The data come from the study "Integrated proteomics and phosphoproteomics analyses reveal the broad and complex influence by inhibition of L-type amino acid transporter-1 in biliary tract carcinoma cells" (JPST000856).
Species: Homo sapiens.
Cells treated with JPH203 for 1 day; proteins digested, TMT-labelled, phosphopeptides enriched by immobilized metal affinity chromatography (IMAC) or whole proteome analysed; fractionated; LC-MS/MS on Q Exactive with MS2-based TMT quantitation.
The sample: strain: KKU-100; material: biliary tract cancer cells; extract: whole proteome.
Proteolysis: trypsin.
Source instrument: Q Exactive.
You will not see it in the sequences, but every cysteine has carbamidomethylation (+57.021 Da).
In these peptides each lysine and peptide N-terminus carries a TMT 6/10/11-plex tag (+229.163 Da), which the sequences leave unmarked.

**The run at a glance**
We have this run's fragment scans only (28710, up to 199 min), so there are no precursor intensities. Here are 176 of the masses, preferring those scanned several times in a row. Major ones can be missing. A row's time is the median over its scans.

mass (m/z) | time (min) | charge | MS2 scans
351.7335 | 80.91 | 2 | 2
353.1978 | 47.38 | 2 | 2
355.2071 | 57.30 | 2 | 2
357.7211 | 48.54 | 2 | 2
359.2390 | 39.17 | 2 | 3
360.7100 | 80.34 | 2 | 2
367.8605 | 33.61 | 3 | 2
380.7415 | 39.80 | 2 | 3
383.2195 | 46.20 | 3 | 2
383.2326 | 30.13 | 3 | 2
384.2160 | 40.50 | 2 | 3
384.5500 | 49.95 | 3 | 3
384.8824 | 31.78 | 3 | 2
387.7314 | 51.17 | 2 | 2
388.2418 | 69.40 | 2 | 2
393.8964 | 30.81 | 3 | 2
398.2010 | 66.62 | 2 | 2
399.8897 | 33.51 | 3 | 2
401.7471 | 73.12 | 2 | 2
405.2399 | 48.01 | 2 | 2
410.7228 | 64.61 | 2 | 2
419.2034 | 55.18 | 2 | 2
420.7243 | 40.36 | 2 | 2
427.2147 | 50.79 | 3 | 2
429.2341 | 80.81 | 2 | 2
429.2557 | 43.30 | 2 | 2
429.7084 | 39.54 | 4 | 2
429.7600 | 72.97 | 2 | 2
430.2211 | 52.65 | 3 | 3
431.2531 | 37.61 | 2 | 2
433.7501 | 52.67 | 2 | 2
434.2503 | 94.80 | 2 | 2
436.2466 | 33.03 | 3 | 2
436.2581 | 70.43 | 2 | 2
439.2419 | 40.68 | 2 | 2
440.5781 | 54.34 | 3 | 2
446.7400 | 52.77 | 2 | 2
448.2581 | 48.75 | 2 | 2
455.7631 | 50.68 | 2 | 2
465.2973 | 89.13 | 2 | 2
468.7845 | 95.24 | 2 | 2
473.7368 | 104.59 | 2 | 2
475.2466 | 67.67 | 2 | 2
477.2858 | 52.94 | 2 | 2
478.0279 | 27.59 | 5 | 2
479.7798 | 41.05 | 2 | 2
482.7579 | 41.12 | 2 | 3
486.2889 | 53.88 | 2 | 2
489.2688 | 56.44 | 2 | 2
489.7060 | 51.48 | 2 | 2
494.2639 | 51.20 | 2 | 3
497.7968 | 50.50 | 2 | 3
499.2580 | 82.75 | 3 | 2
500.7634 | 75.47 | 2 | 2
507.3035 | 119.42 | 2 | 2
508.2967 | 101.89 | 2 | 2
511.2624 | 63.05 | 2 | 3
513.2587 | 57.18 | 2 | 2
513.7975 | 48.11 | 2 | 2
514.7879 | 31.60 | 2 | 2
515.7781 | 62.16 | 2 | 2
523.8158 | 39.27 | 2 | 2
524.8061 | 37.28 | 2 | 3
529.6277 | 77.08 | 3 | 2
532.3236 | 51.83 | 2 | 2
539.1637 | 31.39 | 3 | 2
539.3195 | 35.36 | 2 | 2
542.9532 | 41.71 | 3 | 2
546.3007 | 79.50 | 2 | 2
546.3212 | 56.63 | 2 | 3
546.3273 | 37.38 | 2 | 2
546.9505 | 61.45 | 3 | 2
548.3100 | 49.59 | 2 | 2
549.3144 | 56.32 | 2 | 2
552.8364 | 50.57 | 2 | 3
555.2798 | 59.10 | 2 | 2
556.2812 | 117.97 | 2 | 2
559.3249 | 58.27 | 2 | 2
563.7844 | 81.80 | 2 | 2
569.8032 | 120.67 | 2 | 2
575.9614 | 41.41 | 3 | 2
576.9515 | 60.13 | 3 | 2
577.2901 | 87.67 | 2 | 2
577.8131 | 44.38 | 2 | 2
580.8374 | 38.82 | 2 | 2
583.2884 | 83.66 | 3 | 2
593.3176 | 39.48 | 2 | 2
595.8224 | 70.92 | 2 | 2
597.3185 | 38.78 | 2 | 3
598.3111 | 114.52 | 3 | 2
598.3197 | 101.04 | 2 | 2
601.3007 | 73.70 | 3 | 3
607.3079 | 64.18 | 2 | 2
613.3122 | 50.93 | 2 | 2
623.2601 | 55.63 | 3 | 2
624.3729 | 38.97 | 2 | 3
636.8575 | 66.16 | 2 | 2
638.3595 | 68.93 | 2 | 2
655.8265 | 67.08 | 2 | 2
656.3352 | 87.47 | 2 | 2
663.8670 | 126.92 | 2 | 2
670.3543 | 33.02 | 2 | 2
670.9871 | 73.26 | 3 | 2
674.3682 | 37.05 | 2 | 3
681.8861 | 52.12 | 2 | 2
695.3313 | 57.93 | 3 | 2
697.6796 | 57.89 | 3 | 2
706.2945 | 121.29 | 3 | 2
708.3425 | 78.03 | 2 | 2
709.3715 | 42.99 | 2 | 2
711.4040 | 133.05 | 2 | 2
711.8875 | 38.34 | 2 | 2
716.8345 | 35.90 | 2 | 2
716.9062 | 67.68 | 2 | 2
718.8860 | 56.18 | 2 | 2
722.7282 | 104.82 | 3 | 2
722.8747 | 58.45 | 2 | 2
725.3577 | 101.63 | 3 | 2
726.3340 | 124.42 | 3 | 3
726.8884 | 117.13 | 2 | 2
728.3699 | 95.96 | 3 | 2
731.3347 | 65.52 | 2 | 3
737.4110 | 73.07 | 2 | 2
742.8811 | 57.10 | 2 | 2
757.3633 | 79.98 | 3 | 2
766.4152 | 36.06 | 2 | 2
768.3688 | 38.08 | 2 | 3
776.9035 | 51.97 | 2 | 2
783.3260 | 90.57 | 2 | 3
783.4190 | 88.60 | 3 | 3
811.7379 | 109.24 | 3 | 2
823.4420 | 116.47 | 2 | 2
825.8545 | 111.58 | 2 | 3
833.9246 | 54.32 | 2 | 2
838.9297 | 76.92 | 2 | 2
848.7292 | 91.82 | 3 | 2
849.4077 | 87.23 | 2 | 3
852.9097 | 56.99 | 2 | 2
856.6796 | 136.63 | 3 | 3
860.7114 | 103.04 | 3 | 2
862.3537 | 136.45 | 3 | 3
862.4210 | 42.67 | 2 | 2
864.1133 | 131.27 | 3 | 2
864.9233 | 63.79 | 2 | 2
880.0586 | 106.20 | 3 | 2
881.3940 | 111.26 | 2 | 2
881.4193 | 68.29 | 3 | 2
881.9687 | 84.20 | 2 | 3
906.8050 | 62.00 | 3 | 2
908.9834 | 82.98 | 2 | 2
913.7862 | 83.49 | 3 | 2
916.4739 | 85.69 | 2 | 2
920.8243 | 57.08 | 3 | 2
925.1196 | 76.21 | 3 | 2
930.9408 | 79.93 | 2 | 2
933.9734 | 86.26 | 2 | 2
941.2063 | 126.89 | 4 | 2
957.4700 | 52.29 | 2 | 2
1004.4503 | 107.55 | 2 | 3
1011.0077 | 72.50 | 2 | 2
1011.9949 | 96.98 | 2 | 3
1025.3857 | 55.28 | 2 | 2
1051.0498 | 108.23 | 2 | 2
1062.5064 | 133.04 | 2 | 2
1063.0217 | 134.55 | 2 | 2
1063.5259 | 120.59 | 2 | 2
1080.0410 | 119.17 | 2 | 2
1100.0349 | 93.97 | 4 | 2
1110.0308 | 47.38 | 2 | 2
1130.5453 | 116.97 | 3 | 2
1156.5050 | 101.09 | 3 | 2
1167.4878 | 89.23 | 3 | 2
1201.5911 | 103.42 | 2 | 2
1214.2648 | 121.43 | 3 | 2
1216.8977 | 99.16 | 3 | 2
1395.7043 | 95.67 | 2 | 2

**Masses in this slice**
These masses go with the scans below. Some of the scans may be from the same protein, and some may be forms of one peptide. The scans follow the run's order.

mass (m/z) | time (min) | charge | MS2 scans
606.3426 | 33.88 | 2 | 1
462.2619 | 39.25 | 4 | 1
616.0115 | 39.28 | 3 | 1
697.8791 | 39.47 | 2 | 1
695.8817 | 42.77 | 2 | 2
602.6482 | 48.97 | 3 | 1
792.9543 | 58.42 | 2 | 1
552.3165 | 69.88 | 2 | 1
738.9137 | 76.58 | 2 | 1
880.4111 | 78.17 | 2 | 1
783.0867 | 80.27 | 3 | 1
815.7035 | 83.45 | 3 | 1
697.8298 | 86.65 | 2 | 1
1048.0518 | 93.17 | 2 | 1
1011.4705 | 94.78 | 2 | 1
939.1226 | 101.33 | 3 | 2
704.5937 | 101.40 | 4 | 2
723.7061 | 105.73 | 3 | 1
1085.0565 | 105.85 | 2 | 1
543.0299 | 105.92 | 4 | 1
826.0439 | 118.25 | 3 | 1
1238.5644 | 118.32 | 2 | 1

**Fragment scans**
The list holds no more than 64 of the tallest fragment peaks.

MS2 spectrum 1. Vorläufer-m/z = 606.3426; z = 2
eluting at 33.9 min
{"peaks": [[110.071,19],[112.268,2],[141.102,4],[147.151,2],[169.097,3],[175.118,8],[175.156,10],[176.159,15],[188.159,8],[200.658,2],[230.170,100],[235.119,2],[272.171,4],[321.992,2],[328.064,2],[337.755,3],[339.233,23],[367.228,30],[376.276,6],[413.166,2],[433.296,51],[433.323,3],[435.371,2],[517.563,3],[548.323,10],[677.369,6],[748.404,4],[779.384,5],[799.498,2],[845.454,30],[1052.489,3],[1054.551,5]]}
Ion assignments: 110.07 -> imm H, 141.10 -> PA-CO internal, 169.10 -> PA internal, 230.17 -> tag ion, 339.23 -> a1, 367.23 -> b1, 376.28 -> y1, 413.17 -> PAEN(deam) internal, 433.30 -> y2, 548.32 -> y3, 677.37 -> y4, 748.40 -> y5, 779.38 -> b5, 845.45 -> y6
Match: HPAEN(deam)GK
How sure: high
Protein: Beta-2-microglobulin (B2M, P61769)

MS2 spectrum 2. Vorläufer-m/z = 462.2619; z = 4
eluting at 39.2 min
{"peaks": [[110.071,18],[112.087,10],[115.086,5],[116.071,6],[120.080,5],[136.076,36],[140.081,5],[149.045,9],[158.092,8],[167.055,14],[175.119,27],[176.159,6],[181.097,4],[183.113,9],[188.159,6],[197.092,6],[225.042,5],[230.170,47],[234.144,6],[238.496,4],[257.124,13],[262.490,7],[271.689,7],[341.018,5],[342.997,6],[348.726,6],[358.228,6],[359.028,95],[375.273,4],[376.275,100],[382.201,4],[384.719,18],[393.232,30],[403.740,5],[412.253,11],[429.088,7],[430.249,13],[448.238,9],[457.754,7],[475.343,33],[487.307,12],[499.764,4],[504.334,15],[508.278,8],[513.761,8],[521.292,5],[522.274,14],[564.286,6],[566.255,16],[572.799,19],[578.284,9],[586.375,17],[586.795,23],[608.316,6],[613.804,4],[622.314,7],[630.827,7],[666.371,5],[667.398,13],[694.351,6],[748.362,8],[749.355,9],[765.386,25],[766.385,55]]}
Ion assignments: 112.09 -> imm R-NH3, 230.17 -> tag ion, 262.49 -> b4^3, 271.69 -> b2^2, 376.28 -> y1, 384.72 -> b4-NH3^2, 393.23 -> b4^2, 457.75 -> b5^2, 475.34 -> y2, 513.76 -> b6-NH3^2, 522.27 -> b6^2, 578.28 -> b7-NH3^2, 586.38 -> y3-NH3, 586.80 -> b7^2, 613.80 -> b8-NH3^2, 622.31 -> b8^2
Match: RRQDEEEAQVK
How sure: high
Protein: mRNA export factor GLE1 (GLE1, Q53GS7)

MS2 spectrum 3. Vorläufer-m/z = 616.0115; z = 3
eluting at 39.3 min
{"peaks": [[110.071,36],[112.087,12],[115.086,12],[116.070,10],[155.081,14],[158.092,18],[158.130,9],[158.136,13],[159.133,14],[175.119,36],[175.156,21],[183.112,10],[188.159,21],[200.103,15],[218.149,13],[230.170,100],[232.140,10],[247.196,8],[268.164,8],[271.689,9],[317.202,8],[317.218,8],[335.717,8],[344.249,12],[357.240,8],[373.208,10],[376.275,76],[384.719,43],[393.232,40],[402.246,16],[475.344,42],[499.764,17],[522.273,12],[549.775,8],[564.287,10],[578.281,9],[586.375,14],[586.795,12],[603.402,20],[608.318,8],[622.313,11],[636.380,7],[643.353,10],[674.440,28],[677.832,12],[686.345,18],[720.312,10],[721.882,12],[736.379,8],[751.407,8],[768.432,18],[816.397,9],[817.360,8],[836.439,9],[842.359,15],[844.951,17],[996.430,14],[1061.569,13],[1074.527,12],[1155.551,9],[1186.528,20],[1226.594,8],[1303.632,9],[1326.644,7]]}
Same neutral mass as scan 2, in a different charge state and at about the same time. Shared peaks include scan 2's b2^2, b4^2, b6^2, b7^2, b8^2, y1 and y2.
Ion assignments: 112.09 -> imm R-NH3, 200.10 -> AQ internal, 230.17 -> tag ion, 271.69 -> b2^2, 335.72 -> b3^2, 376.28 -> y1, 384.72 -> b4-NH3^2, 393.23 -> b4^2, 402.25 -> y5^2, 475.34 -> y2, 522.27 -> b6^2, 578.28 -> b7-NH3^2, 586.38 -> y3-NH3, 586.80 -> b7^2, 603.40 -> y3, 622.31 -> b8^2, 674.44 -> y4, 677.83 -> b9-NH3^2, 686.35 -> b9^2, 721.88 -> y10-H2O^2, 768.43 -> b4-NH3, 1061.57 -> y7, 1155.55 -> b7-NH3, 1226.59 -> b8-NH3
Match: RRQDEEEAQVK
How sure: high
Protein: mRNA export factor GLE1 (GLE1, Q53GS7)

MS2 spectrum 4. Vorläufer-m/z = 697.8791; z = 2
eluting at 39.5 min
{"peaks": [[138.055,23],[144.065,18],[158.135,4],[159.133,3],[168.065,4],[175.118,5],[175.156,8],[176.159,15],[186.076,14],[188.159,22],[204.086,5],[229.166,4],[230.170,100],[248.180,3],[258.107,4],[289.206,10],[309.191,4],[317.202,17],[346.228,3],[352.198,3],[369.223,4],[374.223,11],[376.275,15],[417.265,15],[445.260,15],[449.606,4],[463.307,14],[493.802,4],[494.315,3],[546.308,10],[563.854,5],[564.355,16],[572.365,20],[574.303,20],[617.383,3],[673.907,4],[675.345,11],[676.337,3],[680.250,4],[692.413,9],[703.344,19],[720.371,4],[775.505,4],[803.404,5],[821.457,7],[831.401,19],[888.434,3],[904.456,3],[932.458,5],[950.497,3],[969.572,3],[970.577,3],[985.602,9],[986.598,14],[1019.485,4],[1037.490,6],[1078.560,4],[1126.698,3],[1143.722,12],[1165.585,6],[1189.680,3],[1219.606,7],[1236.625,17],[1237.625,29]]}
Ion assignments: 230.17 -> tag ion, 258.11 -> GAE internal, 289.21 -> a1, 317.20 -> b1, 346.23 -> a2, 374.22 -> b2, 376.28 -> y1, 417.27 -> a3, 445.26 -> b3, 463.31 -> y2, 546.31 -> a4, 564.36 -> y3, 574.30 -> b4, 692.41 -> y4, 703.34 -> b5, 803.40 -> a6, 821.46 -> y5, 831.40 -> b6, 904.46 -> a7, 932.46 -> b7, 950.50 -> y6, 1019.49 -> b8, 1078.56 -> y8
Match: SGAEEQTSK
How sure: high
Protein: Trans-Golgi network integral membrane protein 2 (TGOLN2, O43493)

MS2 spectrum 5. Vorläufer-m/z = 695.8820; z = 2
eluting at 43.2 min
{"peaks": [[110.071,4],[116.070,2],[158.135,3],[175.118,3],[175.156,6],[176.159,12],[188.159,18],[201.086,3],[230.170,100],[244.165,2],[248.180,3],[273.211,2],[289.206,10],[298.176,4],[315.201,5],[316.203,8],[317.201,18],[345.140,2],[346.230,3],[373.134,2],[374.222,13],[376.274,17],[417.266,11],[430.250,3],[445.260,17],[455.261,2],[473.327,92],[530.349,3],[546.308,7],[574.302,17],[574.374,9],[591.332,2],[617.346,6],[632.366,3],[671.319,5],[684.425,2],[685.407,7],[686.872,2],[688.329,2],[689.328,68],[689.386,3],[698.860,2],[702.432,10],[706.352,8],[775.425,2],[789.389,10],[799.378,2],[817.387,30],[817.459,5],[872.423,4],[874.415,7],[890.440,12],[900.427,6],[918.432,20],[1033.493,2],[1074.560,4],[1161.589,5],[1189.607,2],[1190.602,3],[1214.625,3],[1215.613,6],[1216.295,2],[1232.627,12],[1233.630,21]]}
Ion assignments: 201.09 -> AE internal, 230.17 -> tag ion, 289.21 -> a1, 317.20 -> b1, 345.14 -> DQT internal, 346.23 -> a2, 373.13 -> EDQ internal, 374.22 -> b2, 376.27 -> y1, 417.27 -> a3, 445.26 -> b3, 473.33 -> y2, 546.31 -> a4, 574.30 -> b4, 574.37 -> y3, 671.32 -> b5-H2O, 684.43 -> y4-H2O, 685.41 -> y4-NH3, 686.87 -> prec-H2O^2, 689.33 -> b5, 702.43 -> y4, 789.39 -> a6, 799.38 -> b6-H2O, 817.39 -> b6, 817.46 -> y5, 890.44 -> a7, 900.43 -> b7-H2O, 918.43 -> b7, 1074.56 -> y8
Match: SGAEDQTPK
How sure: high
Protein: Trans-Golgi network integral membrane protein 2 (TGOLN2, O43493)

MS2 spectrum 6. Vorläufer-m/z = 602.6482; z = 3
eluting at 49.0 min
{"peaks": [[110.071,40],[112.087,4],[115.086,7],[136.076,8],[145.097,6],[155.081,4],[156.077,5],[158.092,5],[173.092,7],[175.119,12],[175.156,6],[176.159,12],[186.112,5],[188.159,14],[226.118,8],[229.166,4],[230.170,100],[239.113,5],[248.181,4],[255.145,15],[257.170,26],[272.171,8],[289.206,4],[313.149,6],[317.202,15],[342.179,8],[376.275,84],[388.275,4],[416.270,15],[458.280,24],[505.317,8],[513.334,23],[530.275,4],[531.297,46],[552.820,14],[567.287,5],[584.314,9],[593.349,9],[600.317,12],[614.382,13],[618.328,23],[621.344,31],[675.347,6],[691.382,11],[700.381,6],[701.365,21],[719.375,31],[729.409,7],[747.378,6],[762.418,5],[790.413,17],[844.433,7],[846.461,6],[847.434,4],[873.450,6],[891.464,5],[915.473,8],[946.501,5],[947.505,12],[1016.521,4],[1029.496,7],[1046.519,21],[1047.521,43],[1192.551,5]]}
Ion assignments: 110.07 -> imm H, 145.10 -> TA-CO internal, 155.08 -> TA-H2O internal, 173.09 -> TA internal, 230.17 -> tag ion, 239.11 -> TH internal, 257.17 -> y2^2, 289.21 -> a1, 317.20 -> b1, 376.28 -> y1, 388.28 -> a2, 416.27 -> b2, 513.33 -> y2, 531.30 -> b3, 600.32 -> b4-H2O, 614.38 -> y3, 618.33 -> b4, 691.38 -> a5, 701.37 -> b5-H2O, 719.38 -> b5, 729.41 -> y4, 762.42 -> a6, 790.41 -> b6, 844.43 -> y5, 873.45 -> b7-H2O, 891.46 -> b7, 915.47 -> y6, 1016.52 -> y7, 1192.55 -> b10
Match: SVDSTATADDTHK
How sure: high
Protein: Erbin (ERBIN, Q96RT1)

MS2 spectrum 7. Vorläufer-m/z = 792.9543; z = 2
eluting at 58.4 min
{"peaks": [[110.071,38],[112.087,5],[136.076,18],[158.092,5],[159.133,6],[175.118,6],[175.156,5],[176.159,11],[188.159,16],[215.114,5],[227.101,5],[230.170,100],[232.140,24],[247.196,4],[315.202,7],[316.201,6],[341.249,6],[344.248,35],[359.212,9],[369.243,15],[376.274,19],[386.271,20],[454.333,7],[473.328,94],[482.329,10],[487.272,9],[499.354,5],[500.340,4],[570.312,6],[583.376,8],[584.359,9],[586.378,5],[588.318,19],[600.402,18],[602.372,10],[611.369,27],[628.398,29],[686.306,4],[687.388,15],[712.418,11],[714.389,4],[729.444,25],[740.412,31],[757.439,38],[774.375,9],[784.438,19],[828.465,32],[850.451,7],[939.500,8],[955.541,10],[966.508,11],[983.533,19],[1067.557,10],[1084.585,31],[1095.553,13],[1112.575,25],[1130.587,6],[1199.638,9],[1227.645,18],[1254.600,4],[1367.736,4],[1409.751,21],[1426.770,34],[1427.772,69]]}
Ion assignments: 112.09 -> imm R-NH3, 227.10 -> EP internal, 230.17 -> tag ion, 376.27 -> y1, 386.27 -> b1, 473.33 -> y2, 482.33 -> b2-NH3, 499.35 -> b2, 584.36 -> y3-H2O, 600.40 -> a3, 602.37 -> y3, 611.37 -> b3-NH3, 628.40 -> b3, 714.39 -> y4-NH3, 729.44 -> a4, 740.41 -> b4-NH3, 757.44 -> b4, 784.44 -> prec-NH3^2, 828.47 -> y5, 939.50 -> y6-H2O, 955.54 -> a6, 966.51 -> b6-NH3, 983.53 -> b6, 1084.59 -> a7, 1095.55 -> b7-NH3, 1112.58 -> b7, 1199.64 -> y8
Match: RLEEPEEPK
How sure: high
Protein: Eukaryotic translation initiation factor 3 subunit J (EIF3J, O75822)

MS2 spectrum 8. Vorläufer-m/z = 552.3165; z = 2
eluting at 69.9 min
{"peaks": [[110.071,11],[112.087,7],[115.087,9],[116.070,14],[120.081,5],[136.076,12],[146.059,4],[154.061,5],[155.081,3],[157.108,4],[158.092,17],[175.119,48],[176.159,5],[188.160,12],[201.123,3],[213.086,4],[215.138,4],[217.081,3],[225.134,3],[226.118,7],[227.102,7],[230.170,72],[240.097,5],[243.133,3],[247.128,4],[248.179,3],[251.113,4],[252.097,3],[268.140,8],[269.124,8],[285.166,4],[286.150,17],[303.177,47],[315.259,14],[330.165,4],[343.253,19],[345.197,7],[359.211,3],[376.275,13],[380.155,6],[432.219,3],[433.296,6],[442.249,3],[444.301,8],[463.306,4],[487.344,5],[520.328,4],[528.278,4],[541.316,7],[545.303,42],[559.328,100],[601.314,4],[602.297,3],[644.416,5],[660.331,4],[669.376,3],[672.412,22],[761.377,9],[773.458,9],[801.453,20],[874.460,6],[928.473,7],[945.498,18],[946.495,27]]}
Ion assignments: 112.09 -> imm R-NH3, 157.11 -> y1-H2O, 158.09 -> y1-NH3, 175.12 -> y1, 215.14 -> LE-CO internal, 217.08 -> TD internal, 230.17 -> tag ion, 243.13 -> LE internal, 285.17 -> y2-H2O, 286.15 -> y2-NH3, 303.18 -> y2, 315.26 -> a1, 330.17 -> TDL internal, 343.25 -> b1, 432.22 -> y3, 444.30 -> b2, 528.28 -> y4-NH3, 541.32 -> b3-H2O, 545.30 -> y4, 559.33 -> b3, 644.42 -> a4, 660.33 -> y5, 672.41 -> b4, 761.38 -> y6, 773.46 -> a5, 801.45 -> b5
Match: LTDLEQR
How sure: high
Protein: 1-phosphatidylinositol 4,5-bisphosphate phosphodiesterase gamma-1 (PLCG1, P19174)

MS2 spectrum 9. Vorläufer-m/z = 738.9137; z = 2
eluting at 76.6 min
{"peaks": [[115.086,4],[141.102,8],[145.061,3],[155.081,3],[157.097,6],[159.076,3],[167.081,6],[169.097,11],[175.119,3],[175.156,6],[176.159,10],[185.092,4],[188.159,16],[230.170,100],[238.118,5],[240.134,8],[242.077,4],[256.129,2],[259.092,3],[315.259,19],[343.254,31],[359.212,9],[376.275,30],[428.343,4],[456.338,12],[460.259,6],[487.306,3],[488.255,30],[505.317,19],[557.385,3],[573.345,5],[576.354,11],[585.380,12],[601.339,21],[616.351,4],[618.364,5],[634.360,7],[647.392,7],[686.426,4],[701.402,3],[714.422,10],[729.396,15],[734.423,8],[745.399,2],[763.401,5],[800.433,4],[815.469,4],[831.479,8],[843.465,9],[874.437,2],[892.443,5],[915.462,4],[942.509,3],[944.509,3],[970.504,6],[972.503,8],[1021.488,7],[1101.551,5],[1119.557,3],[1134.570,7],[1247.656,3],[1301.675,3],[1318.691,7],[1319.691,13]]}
Ion assignments: 230.17 -> tag ion, 315.26 -> a1, 343.25 -> b1, 376.28 -> y1, 428.34 -> a2, 456.34 -> b2, 487.31 -> y2-H2O, 505.32 -> y2, 557.39 -> a3, 585.38 -> b3, 616.35 -> y3-H2O, 634.36 -> y3, 686.43 -> a4, 714.42 -> b4, 763.40 -> y4, 815.47 -> a5, 843.47 -> b5, 874.44 -> y5-H2O, 892.44 -> y5, 944.51 -> a6, 972.50 -> b6, 1021.49 -> y6, 1101.55 -> b7, 1134.57 -> y7
Match: LIEEEEEK
How sure: fairly high
Also possible: LLEEEEEK - very low
Protein: Nucleolar protein 10 (NOL10, Q9BSC4) (or a close relative)

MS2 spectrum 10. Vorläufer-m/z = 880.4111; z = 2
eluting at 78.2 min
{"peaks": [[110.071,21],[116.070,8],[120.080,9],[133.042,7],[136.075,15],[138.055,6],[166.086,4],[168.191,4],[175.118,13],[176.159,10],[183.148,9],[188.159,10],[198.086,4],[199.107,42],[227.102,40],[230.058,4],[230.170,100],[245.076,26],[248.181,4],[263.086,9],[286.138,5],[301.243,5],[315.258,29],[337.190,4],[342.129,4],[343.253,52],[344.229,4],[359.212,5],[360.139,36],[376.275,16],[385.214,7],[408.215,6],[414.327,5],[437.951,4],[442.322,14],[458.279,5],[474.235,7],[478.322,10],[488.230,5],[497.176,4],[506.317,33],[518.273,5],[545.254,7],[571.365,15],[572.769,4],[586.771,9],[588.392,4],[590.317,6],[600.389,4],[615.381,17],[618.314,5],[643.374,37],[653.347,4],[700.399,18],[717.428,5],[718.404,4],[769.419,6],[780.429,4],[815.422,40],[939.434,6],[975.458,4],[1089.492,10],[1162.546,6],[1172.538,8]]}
Ion assignments: 110.07 -> imm H, 133.04 -> imm C(cam), 136.08 -> imm Y, 199.11 -> TP internal, 227.10 -> PE internal, 230.17 -> tag ion, 245.08 -> y2-H2O, 263.09 -> y2, 315.26 -> a1, 342.13 -> y3-H2O, 343.25 -> b1, 360.14 -> y3, 478.32 -> a2, 488.23 -> b6^2, 506.32 -> b2, 545.25 -> b7^2, 586.77 -> b8-H2O^2, 615.38 -> a3, 643.37 -> b3, 700.40 -> b4, 815.42 -> b5, 975.46 -> b6, 1089.49 -> b7, 1172.54 -> b8-H2O
Match: IYHGN(deam)CNTPIPED
How sure: high
Protein: Xyloside xylosyltransferase 1 (XXYLT1, Q8NBI6)

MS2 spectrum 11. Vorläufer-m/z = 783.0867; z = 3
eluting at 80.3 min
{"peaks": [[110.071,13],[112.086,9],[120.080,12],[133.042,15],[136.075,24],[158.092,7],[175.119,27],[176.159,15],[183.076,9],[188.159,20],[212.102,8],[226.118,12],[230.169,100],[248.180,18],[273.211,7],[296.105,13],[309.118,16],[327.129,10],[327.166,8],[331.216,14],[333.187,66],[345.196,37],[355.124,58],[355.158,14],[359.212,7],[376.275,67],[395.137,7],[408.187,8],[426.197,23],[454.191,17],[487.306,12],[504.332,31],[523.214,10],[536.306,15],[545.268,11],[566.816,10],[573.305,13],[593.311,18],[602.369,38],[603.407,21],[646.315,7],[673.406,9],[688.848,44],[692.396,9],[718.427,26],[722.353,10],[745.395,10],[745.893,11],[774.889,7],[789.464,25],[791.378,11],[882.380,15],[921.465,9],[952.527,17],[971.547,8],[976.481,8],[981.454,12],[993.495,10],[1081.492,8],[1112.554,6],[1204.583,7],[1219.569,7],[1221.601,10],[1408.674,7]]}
Ion assignments: 112.09 -> imm R-NH3, 158.09 -> y1-NH3, 175.12 -> y1, 230.17 -> tag ion, 331.22 -> a1, 333.19 -> y3, 359.21 -> b1, 545.27 -> y5, 566.82 -> b6^2, 646.32 -> y6, 688.85 -> b8^2, 745.40 -> b9^2, 745.89 -> b9^2 13C, 971.55 -> y9
Match: ETKAEDEDIVLTPDGTR
How sure: high
Protein: Partitioning defective 3 homolog (PARD3, Q8TEW0)

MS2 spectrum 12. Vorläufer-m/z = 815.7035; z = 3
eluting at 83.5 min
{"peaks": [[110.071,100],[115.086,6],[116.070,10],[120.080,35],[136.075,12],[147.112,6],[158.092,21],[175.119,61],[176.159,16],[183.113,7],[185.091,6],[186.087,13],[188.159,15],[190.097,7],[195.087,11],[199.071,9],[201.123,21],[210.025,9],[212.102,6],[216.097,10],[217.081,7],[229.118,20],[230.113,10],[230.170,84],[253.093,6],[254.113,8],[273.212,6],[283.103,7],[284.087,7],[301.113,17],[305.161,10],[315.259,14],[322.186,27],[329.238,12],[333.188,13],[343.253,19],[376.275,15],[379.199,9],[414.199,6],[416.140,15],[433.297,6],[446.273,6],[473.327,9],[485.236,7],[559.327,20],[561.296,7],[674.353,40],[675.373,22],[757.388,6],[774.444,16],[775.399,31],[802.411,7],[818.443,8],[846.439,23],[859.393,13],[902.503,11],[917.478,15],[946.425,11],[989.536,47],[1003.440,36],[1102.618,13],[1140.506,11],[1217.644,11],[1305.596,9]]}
Ion assignments: 110.07 -> imm H, 120.08 -> imm F, 158.09 -> y1-NH3, 175.12 -> y1, 195.09 -> HG internal, 199.07 -> TD-H2O internal, 217.08 -> TD internal, 230.17 -> tag ion, 253.09 -> DH internal, 305.16 -> y2-NH3, 315.26 -> a1, 322.19 -> y2, 343.25 -> b1, 559.33 -> b3, 674.35 -> b4, 757.39 -> b5-H2O, 775.40 -> b5, 818.44 -> a6, 846.44 -> b6, 859.39 -> y7, 917.48 -> b7, 946.43 -> y8, 1003.44 -> y9, 1140.51 -> y10, 1305.60 -> b11
Match: LTDDTAAESGDHGSSSFSEFR
How sure: high
Protein: E3 ubiquitin-protein ligase RNFT1 (RNFT1, Q5M7Z0)

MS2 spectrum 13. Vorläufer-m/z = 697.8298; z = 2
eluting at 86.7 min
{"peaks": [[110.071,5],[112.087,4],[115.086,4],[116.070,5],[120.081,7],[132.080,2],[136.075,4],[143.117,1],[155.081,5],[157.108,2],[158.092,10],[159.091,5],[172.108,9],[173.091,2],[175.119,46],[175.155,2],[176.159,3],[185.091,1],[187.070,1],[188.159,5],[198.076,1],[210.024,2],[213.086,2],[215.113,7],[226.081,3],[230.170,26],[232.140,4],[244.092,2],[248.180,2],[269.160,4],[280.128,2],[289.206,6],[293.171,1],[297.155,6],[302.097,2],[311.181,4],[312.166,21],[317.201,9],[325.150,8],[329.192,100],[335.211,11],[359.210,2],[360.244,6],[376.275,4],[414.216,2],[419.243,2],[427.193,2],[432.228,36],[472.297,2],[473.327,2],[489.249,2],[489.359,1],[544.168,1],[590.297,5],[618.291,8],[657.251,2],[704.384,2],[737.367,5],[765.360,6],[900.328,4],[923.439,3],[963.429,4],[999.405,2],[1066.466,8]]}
Ion assignments: 112.09 -> imm R-NH3, 120.08 -> imm F, 155.08 -> PG internal, 157.11 -> y1-H2O, 158.09 -> y1-NH3, 159.09 -> imm W, 175.12 -> y1, 185.09 -> DP-CO internal, 187.07 -> GE internal, 213.09 -> DP internal, 215.11 -> y2-NH3, 230.17 -> tag ion, 232.14 -> y2, 289.21 -> a1, 302.10 -> N(deam)GE internal, 311.18 -> y3-H2O, 312.17 -> y3-NH3, 317.20 -> b1, 329.19 -> y3, 414.22 -> b2-H2O, 427.19 -> y4-NH3, 432.23 -> b2, 489.25 -> b3, 590.30 -> a4, 618.29 -> b4, 737.37 -> a5, 765.36 -> b5, 963.43 -> y8, 1066.47 -> b7
Match: SN(deam)GEFWDPGR
How sure: high
Protein: CD109 antigen (CD109, Q6YHK3)

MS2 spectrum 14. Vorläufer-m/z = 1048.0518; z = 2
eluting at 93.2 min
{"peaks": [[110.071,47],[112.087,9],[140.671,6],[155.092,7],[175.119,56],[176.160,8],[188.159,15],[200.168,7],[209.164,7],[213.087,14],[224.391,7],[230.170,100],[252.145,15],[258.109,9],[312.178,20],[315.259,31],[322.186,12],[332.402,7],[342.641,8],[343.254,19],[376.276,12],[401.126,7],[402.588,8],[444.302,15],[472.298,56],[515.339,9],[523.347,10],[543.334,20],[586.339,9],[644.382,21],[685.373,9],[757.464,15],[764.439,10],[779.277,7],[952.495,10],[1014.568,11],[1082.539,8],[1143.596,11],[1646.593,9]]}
Ion assignments: 110.07 -> imm H, 112.09 -> imm R-NH3, 175.12 -> y1, 230.17 -> tag ion, 258.11 -> QE internal, 312.18 -> y2, 315.26 -> a1, 343.25 -> b1, 444.30 -> a2, 472.30 -> b2, 515.34 -> a3, 543.33 -> b3, 644.38 -> b4, 757.46 -> b5, 952.50 -> y8, 1014.57 -> b7
Match: LEATLQEEAAIQQEHR
How sure: high
Protein: Mitochondrial proton/calcium exchanger protein (LETM1, O95202)

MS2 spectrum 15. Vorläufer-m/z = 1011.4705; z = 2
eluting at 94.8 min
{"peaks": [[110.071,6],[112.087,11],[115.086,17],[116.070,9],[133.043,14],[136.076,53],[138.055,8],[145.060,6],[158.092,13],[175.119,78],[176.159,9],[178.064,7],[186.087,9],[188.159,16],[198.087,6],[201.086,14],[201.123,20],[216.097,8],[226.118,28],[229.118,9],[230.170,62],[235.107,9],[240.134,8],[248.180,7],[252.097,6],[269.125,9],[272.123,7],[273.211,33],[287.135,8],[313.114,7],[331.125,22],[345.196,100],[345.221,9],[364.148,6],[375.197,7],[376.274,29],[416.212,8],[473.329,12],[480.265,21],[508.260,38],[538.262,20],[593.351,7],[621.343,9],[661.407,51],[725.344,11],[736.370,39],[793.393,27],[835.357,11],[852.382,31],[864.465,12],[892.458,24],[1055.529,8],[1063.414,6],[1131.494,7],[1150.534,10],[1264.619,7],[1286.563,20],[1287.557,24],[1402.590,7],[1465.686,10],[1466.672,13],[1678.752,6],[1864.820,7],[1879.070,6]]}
Ion assignments: 112.09 -> imm R-NH3, 136.08 -> imm Y, 158.09 -> y1-NH3, 175.12 -> y1, 186.09 -> NA internal, 201.09 -> AE internal, 201.12 -> ID-CO internal, 229.12 -> ID internal, 230.17 -> tag ion, 235.11 -> YA internal, 272.12 -> DGV internal, 287.14 -> y2-NH3, 345.20 -> b1, 364.15 -> AEY internal, 375.20 -> y3, 480.27 -> a2, 508.26 -> b2, 538.26 -> y4, 593.35 -> a3, 621.34 -> b3, 736.37 -> b4, 793.39 -> b5, 835.36 -> y7-NH3, 852.38 -> y7, 864.47 -> a6, 892.46 -> b6, 1055.53 -> b7, 1286.56 -> y11, 1287.56 -> y11 13C, 1466.67 -> b11-H2O
Match: DYIDGVYDNAEYAER
How sure: high
Protein: CD109 antigen (CD109, Q6YHK3)

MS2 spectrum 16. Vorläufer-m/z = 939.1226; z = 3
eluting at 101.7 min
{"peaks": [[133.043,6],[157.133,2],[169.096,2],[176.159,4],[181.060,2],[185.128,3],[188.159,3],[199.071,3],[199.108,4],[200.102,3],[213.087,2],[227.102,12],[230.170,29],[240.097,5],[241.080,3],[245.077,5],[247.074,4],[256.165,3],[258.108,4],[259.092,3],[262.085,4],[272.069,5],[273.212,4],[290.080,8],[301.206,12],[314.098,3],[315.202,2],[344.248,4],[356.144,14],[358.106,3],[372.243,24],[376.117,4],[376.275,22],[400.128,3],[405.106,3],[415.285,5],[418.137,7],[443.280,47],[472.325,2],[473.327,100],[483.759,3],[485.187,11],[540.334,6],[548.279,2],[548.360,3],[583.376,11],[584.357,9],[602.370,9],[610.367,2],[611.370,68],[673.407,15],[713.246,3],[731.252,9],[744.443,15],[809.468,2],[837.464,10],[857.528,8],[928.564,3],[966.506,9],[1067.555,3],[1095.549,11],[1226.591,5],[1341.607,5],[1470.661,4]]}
Ion assignments: 133.04 -> imm C(cam), 157.13 -> AL-CO internal, 169.10 -> AP internal, 185.13 -> AL internal, 199.11 -> PE-CO internal, 200.10 -> QA internal, 227.10 -> PE internal, 230.17 -> tag ion, 240.10 -> EQ-H2O internal, 241.08 -> EE-H2O internal, 245.08 -> DE internal, 247.07 -> MD internal, 256.17 -> ALA internal, 258.11 -> EQ internal, 259.09 -> EE internal, 262.09 -> EC-CO internal, 272.07 -> EC-H2O internal, 273.21 -> a1, 290.08 -> EC internal, 301.21 -> b1, 344.25 -> a2, 356.14 -> PEE internal, 358.11 -> EMD-H2O internal, 372.24 -> b2, 376.12 -> EMD internal, 376.28 -> y1, 400.13 -> CEQ-H2O internal, 405.11 -> DEC internal, 415.29 -> a3, 418.14 -> CEQ internal, 443.28 -> b3, 473.33 -> y2, 485.19 -> PEEE internal, 540.33 -> b4, 583.38 -> a5, 584.36 -> y3-H2O, 602.37 -> y3, 611.37 -> b5, 673.41 -> y4, 731.25 -> PEEEMD internal, 744.44 -> y5, 809.47 -> a7, 837.46 -> b7, 857.53 -> y6, 928.56 -> y7, 966.51 -> b8, 1067.56 -> a9, 1095.55 -> b9, 1226.59 -> b10, 1341.61 -> b11, 1470.66 -> b12
Match: AAAPAPEEEMDECEQALAAEPK
How sure: high
Protein: Elongation factor 1-gamma (EEF1G, P26641)

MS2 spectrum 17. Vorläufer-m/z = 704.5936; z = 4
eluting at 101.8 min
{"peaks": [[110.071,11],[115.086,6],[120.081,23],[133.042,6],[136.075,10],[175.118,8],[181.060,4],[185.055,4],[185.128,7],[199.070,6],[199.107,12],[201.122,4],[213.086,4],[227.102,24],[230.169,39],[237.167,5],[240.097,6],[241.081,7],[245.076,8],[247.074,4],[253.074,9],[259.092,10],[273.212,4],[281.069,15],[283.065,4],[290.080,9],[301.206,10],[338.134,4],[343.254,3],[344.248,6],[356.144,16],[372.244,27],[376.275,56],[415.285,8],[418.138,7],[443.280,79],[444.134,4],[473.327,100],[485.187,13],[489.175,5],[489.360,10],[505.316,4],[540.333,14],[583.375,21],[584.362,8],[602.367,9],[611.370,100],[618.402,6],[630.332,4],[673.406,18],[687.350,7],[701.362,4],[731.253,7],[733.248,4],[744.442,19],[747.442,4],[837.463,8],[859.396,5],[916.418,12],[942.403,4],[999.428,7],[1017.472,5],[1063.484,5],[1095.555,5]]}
The same neutral mass as scan 16, at another charge and at about the same time. The peaks in common include scan 16's b5, b7, b9, y1, y2, y3, y4 and y5.
Ion assignments: 133.04 -> imm C(cam), 185.13 -> AL internal, 199.11 -> PE-CO internal, 227.10 -> PE internal, 230.17 -> tag ion, 237.17 -> y2^2, 241.08 -> EE-H2O internal, 245.08 -> DE internal, 247.07 -> MD internal, 259.09 -> EE internal, 273.21 -> a1, 290.08 -> EC internal, 301.21 -> b1, 338.13 -> PEE-H2O internal, 344.25 -> a2, 356.14 -> PEE internal, 372.24 -> b2, 376.28 -> y1, 415.29 -> a3, 418.14 -> CEQ internal, 443.28 -> b3, 473.33 -> y2, 485.19 -> PEEE internal, 489.18 -> CEQA internal, 540.33 -> b4, 583.38 -> a5, 584.36 -> y3-H2O, 602.37 -> y3, 611.37 -> b5, 673.41 -> y4, 731.25 -> PEEEMD internal, 744.44 -> y5, 837.46 -> b7, 916.42 -> y14-H2O^2, 1095.56 -> b9
Match: AAAPAPEEEMDECEQALAAEPK
How sure: high
Protein: Elongation factor 1-gamma (EEF1G, P26641)

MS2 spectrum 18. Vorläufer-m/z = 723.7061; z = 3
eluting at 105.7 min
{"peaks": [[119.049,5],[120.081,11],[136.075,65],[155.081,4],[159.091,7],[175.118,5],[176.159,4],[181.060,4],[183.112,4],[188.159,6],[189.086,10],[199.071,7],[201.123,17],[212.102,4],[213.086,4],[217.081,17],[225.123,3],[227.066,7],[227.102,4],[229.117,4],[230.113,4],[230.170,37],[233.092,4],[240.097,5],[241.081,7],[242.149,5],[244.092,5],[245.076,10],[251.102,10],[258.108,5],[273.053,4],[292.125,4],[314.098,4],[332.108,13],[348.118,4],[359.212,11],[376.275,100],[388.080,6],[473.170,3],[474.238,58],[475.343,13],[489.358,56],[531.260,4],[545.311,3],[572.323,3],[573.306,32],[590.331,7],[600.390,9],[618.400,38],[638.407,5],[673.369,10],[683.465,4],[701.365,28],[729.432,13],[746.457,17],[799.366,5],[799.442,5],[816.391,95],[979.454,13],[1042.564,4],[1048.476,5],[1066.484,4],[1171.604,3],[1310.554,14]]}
Ion assignments: 136.08 -> imm Y, 189.09 -> SE-CO internal, 199.07 -> SE-H2O internal, 201.12 -> DL-CO internal, 217.08 -> SE internal, 227.07 -> ED-H2O internal, 229.12 -> DL internal, 230.11 -> QE-CO internal, 230.17 -> tag ion, 233.09 -> YS-H2O internal, 240.10 -> QE-H2O internal, 242.15 -> LQ internal, 244.09 -> QD internal, 245.08 -> ED internal, 251.10 -> YS internal, 258.11 -> QE internal, 314.10 -> SED-H2O internal, 332.11 -> SED internal, 359.21 -> b1, 376.28 -> y1, 474.24 -> b2, 489.36 -> y2, 545.31 -> a3, 573.31 -> b3, 600.39 -> y3-H2O, 618.40 -> y3, 673.37 -> a4, 701.37 -> b4, 729.43 -> y4-NH3, 746.46 -> y4, 799.37 -> b5-NH3, 816.39 -> b5, 979.45 -> b6, 1048.48 -> b7-H2O, 1066.48 -> b7, 1310.55 -> b9
Match: EDVQDYSEDLQEIK
How sure: high
Protein: Mitochondrial proton/calcium exchanger protein (LETM1, O95202)

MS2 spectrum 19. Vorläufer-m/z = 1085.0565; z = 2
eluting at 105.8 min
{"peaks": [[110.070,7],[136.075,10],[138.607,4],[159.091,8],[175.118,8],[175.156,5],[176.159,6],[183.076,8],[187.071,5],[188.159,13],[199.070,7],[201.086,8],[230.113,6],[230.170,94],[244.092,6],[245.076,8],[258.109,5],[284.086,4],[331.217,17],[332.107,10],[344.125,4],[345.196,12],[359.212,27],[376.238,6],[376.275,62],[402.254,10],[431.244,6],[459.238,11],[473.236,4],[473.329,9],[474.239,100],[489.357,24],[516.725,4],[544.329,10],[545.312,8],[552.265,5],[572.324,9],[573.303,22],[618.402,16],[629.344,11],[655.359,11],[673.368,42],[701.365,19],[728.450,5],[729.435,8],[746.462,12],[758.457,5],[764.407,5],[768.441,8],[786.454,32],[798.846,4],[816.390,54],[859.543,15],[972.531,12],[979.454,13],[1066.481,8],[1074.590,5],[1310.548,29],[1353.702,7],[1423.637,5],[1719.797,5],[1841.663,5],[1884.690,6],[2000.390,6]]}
Same neutral mass as scan 18, in a different charge state and at about the same time. The peaks in common include that scan's b5, b6, b7, b9, y1, y2, y3 and y4.
Ion assignments: 136.08 -> imm Y, 230.11 -> QE-CO internal, 230.17 -> tag ion, 244.09 -> QD internal, 245.08 -> ED internal, 258.11 -> QE internal, 331.22 -> a1, 332.11 -> SED internal, 359.21 -> b1, 376.28 -> y1, 474.24 -> b2, 489.36 -> y2, 545.31 -> a3, 573.30 -> b3, 618.40 -> y3, 673.37 -> a4, 701.37 -> b4, 728.45 -> y4-H2O, 729.44 -> y4-NH3, 746.46 -> y4, 816.39 -> b5, 859.54 -> y5, 979.45 -> b6, 1066.48 -> b7, 1310.55 -> b9, 1353.70 -> y9, 1423.64 -> b10
Match: EDVQDYSEDLQEIK
How sure: high
Protein: Mitochondrial proton/calcium exchanger protein (LETM1, O95202)

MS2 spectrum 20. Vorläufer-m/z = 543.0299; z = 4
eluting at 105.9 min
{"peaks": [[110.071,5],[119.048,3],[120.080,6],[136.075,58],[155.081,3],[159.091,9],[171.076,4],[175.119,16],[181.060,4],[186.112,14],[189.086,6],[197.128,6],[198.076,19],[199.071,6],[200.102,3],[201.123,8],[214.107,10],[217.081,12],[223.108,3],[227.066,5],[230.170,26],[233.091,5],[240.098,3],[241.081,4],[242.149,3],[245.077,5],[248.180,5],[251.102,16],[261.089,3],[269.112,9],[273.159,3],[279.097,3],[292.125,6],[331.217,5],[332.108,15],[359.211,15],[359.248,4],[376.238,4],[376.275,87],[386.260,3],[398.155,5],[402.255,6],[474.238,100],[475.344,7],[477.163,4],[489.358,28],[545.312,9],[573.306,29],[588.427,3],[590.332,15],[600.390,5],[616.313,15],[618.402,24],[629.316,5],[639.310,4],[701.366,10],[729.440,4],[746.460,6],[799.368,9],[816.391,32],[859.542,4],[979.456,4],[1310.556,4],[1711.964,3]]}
The same neutral mass as scan 18, in a different charge state and at about the same time. The peaks in common include that scan's b4, b5, b6, b9, y1, y2, y3 and y4.
Ion assignments: 136.08 -> imm Y, 189.09 -> SE-CO internal, 199.07 -> SE-H2O internal, 217.08 -> SE internal, 223.11 -> YS-CO internal, 227.07 -> ED-H2O internal, 230.17 -> tag ion, 233.09 -> YS-H2O internal, 242.15 -> LQ internal, 245.08 -> ED internal, 251.10 -> YS internal, 279.10 -> DY internal, 331.22 -> a1, 332.11 -> SED internal, 359.21 -> b1, 359.25 -> y1-NH3, 376.28 -> y1, 474.24 -> b2, 489.36 -> y2, 545.31 -> a3, 573.31 -> b3, 600.39 -> y3-H2O, 618.40 -> y3, 701.37 -> b4, 729.44 -> y4-NH3, 746.46 -> y4, 799.37 -> b5-NH3, 816.39 -> b5, 859.54 -> y5, 979.46 -> b6, 1310.56 -> b9
Match: EDVQDYSEDLQEIK
How sure: high
Protein: Mitochondrial proton/calcium exchanger protein (LETM1, O95202)

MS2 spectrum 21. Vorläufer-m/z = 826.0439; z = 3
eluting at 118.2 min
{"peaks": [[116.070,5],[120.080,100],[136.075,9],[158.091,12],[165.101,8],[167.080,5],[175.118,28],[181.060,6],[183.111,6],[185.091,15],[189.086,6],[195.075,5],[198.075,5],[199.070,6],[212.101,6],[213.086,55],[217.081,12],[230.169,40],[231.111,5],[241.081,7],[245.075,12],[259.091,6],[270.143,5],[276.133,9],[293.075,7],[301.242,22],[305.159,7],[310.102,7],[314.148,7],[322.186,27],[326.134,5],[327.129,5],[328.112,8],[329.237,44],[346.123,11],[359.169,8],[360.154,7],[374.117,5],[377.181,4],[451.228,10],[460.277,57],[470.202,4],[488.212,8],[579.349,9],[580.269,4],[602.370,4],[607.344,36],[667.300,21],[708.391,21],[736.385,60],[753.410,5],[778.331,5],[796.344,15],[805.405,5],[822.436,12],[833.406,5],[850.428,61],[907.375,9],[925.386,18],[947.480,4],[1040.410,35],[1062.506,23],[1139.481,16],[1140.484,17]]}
Ion assignments: 120.08 -> imm F, 158.09 -> y1-NH3, 175.12 -> y1, 185.09 -> PD-CO internal, 189.09 -> ES-CO internal, 199.07 -> ES-H2O internal, 212.10 -> NP internal, 213.09 -> PD internal, 217.08 -> ES internal, 230.17 -> tag ion, 241.08 -> EE-H2O internal, 245.08 -> DE internal, 259.09 -> EE internal, 276.13 -> FQ internal, 301.24 -> a1, 305.16 -> y2-NH3, 322.19 -> y2, 327.13 -> NPD internal, 328.11 -> EES-H2O internal, 329.24 -> b1, 346.12 -> EES internal, 360.15 -> PDF internal, 374.12 -> DEE internal, 451.23 -> y3, 460.28 -> b2, 488.21 -> FENP internal, 579.35 -> a3, 580.27 -> y4, 607.34 -> b3, 667.30 -> y5, 708.39 -> a4, 736.39 -> b4, 778.33 -> y6-H2O, 796.34 -> y6, 822.44 -> a5, 833.41 -> b5-NH3, 850.43 -> b5, 907.38 -> y7-H2O, 925.39 -> y7, 947.48 -> b6, 1040.41 -> y8, 1062.51 -> b7, 1139.48 -> y9, 1140.48 -> y9 13C
Match: VMFENPDFQVDEESEEFR
How sure: high
Protein: Nucleolar protein 10 (NOL10, Q9BSC4)

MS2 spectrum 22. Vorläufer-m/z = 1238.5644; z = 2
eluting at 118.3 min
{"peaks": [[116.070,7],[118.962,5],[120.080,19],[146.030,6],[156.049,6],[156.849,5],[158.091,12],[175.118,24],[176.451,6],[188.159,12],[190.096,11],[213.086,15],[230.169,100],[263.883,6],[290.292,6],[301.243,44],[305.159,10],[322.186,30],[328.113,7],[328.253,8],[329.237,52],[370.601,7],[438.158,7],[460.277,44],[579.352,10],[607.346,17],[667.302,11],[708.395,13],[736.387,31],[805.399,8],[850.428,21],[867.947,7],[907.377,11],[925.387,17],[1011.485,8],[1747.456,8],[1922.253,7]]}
The same neutral mass as scan 21, in a different charge state and at about the same time. Shared peaks include that scan's b2, b3, b4, b5, y1, y2, y5 and y7.
Ion assignments: 120.08 -> imm F, 158.09 -> y1-NH3, 175.12 -> y1, 213.09 -> PD internal, 230.17 -> tag ion, 301.24 -> a1, 305.16 -> y2-NH3, 322.19 -> y2, 329.24 -> b1, 460.28 -> b2, 579.35 -> a3, 607.35 -> b3, 667.30 -> y5, 708.40 -> a4, 736.39 -> b4, 850.43 -> b5, 907.38 -> y7-H2O, 925.39 -> y7
Match: VMFENPDFQVDEESEEFR
How sure: high
Protein: Nucleolar protein 10 (NOL10, Q9BSC4)

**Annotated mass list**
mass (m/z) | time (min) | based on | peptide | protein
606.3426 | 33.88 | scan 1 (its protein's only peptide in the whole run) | HPAEN(deam)GK | B2M (rests on one peptide)
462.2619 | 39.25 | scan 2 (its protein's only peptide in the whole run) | RRQDEEEAQVK | GLE1 (rests on one peptide)
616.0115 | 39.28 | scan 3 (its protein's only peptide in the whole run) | RRQDEEEAQVK | GLE1 (rests on one peptide)
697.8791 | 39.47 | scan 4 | SGAEEQTSK | TGOLN2
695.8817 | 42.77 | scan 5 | SGAEDQTPK | TGOLN2
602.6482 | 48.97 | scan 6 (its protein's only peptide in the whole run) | SVDSTATADDTHK | ERBIN (rests on one peptide)
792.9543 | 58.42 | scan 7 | RLEEPEEPK | EIF3J
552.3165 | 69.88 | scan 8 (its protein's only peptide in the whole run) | LTDLEQR | PLCG1 (rests on one peptide)
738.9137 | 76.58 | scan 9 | LIEEEEEK | NOL10 (or a close relative)
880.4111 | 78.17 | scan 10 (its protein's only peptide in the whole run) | IYHGN(deam)CNTPIPED | XXYLT1 (rests on one peptide)
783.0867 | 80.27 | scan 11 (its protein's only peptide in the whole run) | ETKAEDEDIVLTPDGTR | PARD3 (rests on one peptide)
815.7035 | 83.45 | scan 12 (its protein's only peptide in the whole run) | LTDDTAAESGDHGSSSFSEFR | RNFT1 (rests on one peptide)
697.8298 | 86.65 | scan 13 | SN(deam)GEFWDPGR | CD109
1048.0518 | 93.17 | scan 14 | LEATLQEEAAIQQEHR | LETM1
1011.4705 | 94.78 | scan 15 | DYIDGVYDNAEYAER | CD109
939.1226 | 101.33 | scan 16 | AAAPAPEEEMDECEQALAAEPK | EEF1G
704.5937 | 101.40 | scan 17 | AAAPAPEEEMDECEQALAAEPK | EEF1G
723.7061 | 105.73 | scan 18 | EDVQDYSEDLQEIK | LETM1
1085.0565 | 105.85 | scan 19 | EDVQDYSEDLQEIK | LETM1
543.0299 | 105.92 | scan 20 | EDVQDYSEDLQEIK | LETM1
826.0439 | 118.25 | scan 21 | VMFENPDFQVDEESEEFR | NOL10
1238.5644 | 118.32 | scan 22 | VMFENPDFQVDEESEEFR | NOL10

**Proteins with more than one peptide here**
- Scans 4 and 5: 2 peptides of Trans-Golgi network integral membrane protein 2 (TGOLN2, O43493). These scans cover residues 196-204 and 238-246 of its 437 residues.
- Scans 9, 21 and 22: 2 peptides of Nucleolar protein 10 (NOL10, Q9BSC4). These scans cover residues 457-464 and 487-504 of its 688 residues. 1 of the peptides could also come from a close relative.
- Scans 13 and 15: 2 peptides of CD109 antigen (CD109, Q6YHK3). These scans cover residues 649-663 and 1023-1032 of its 1445 residues.
- Scans 14, 18, 19 and 20: 2 peptides of Mitochondrial proton/calcium exchanger protein (LETM1, O95202). These scans cover residues 466-481 and 574-587 of its 739 residues.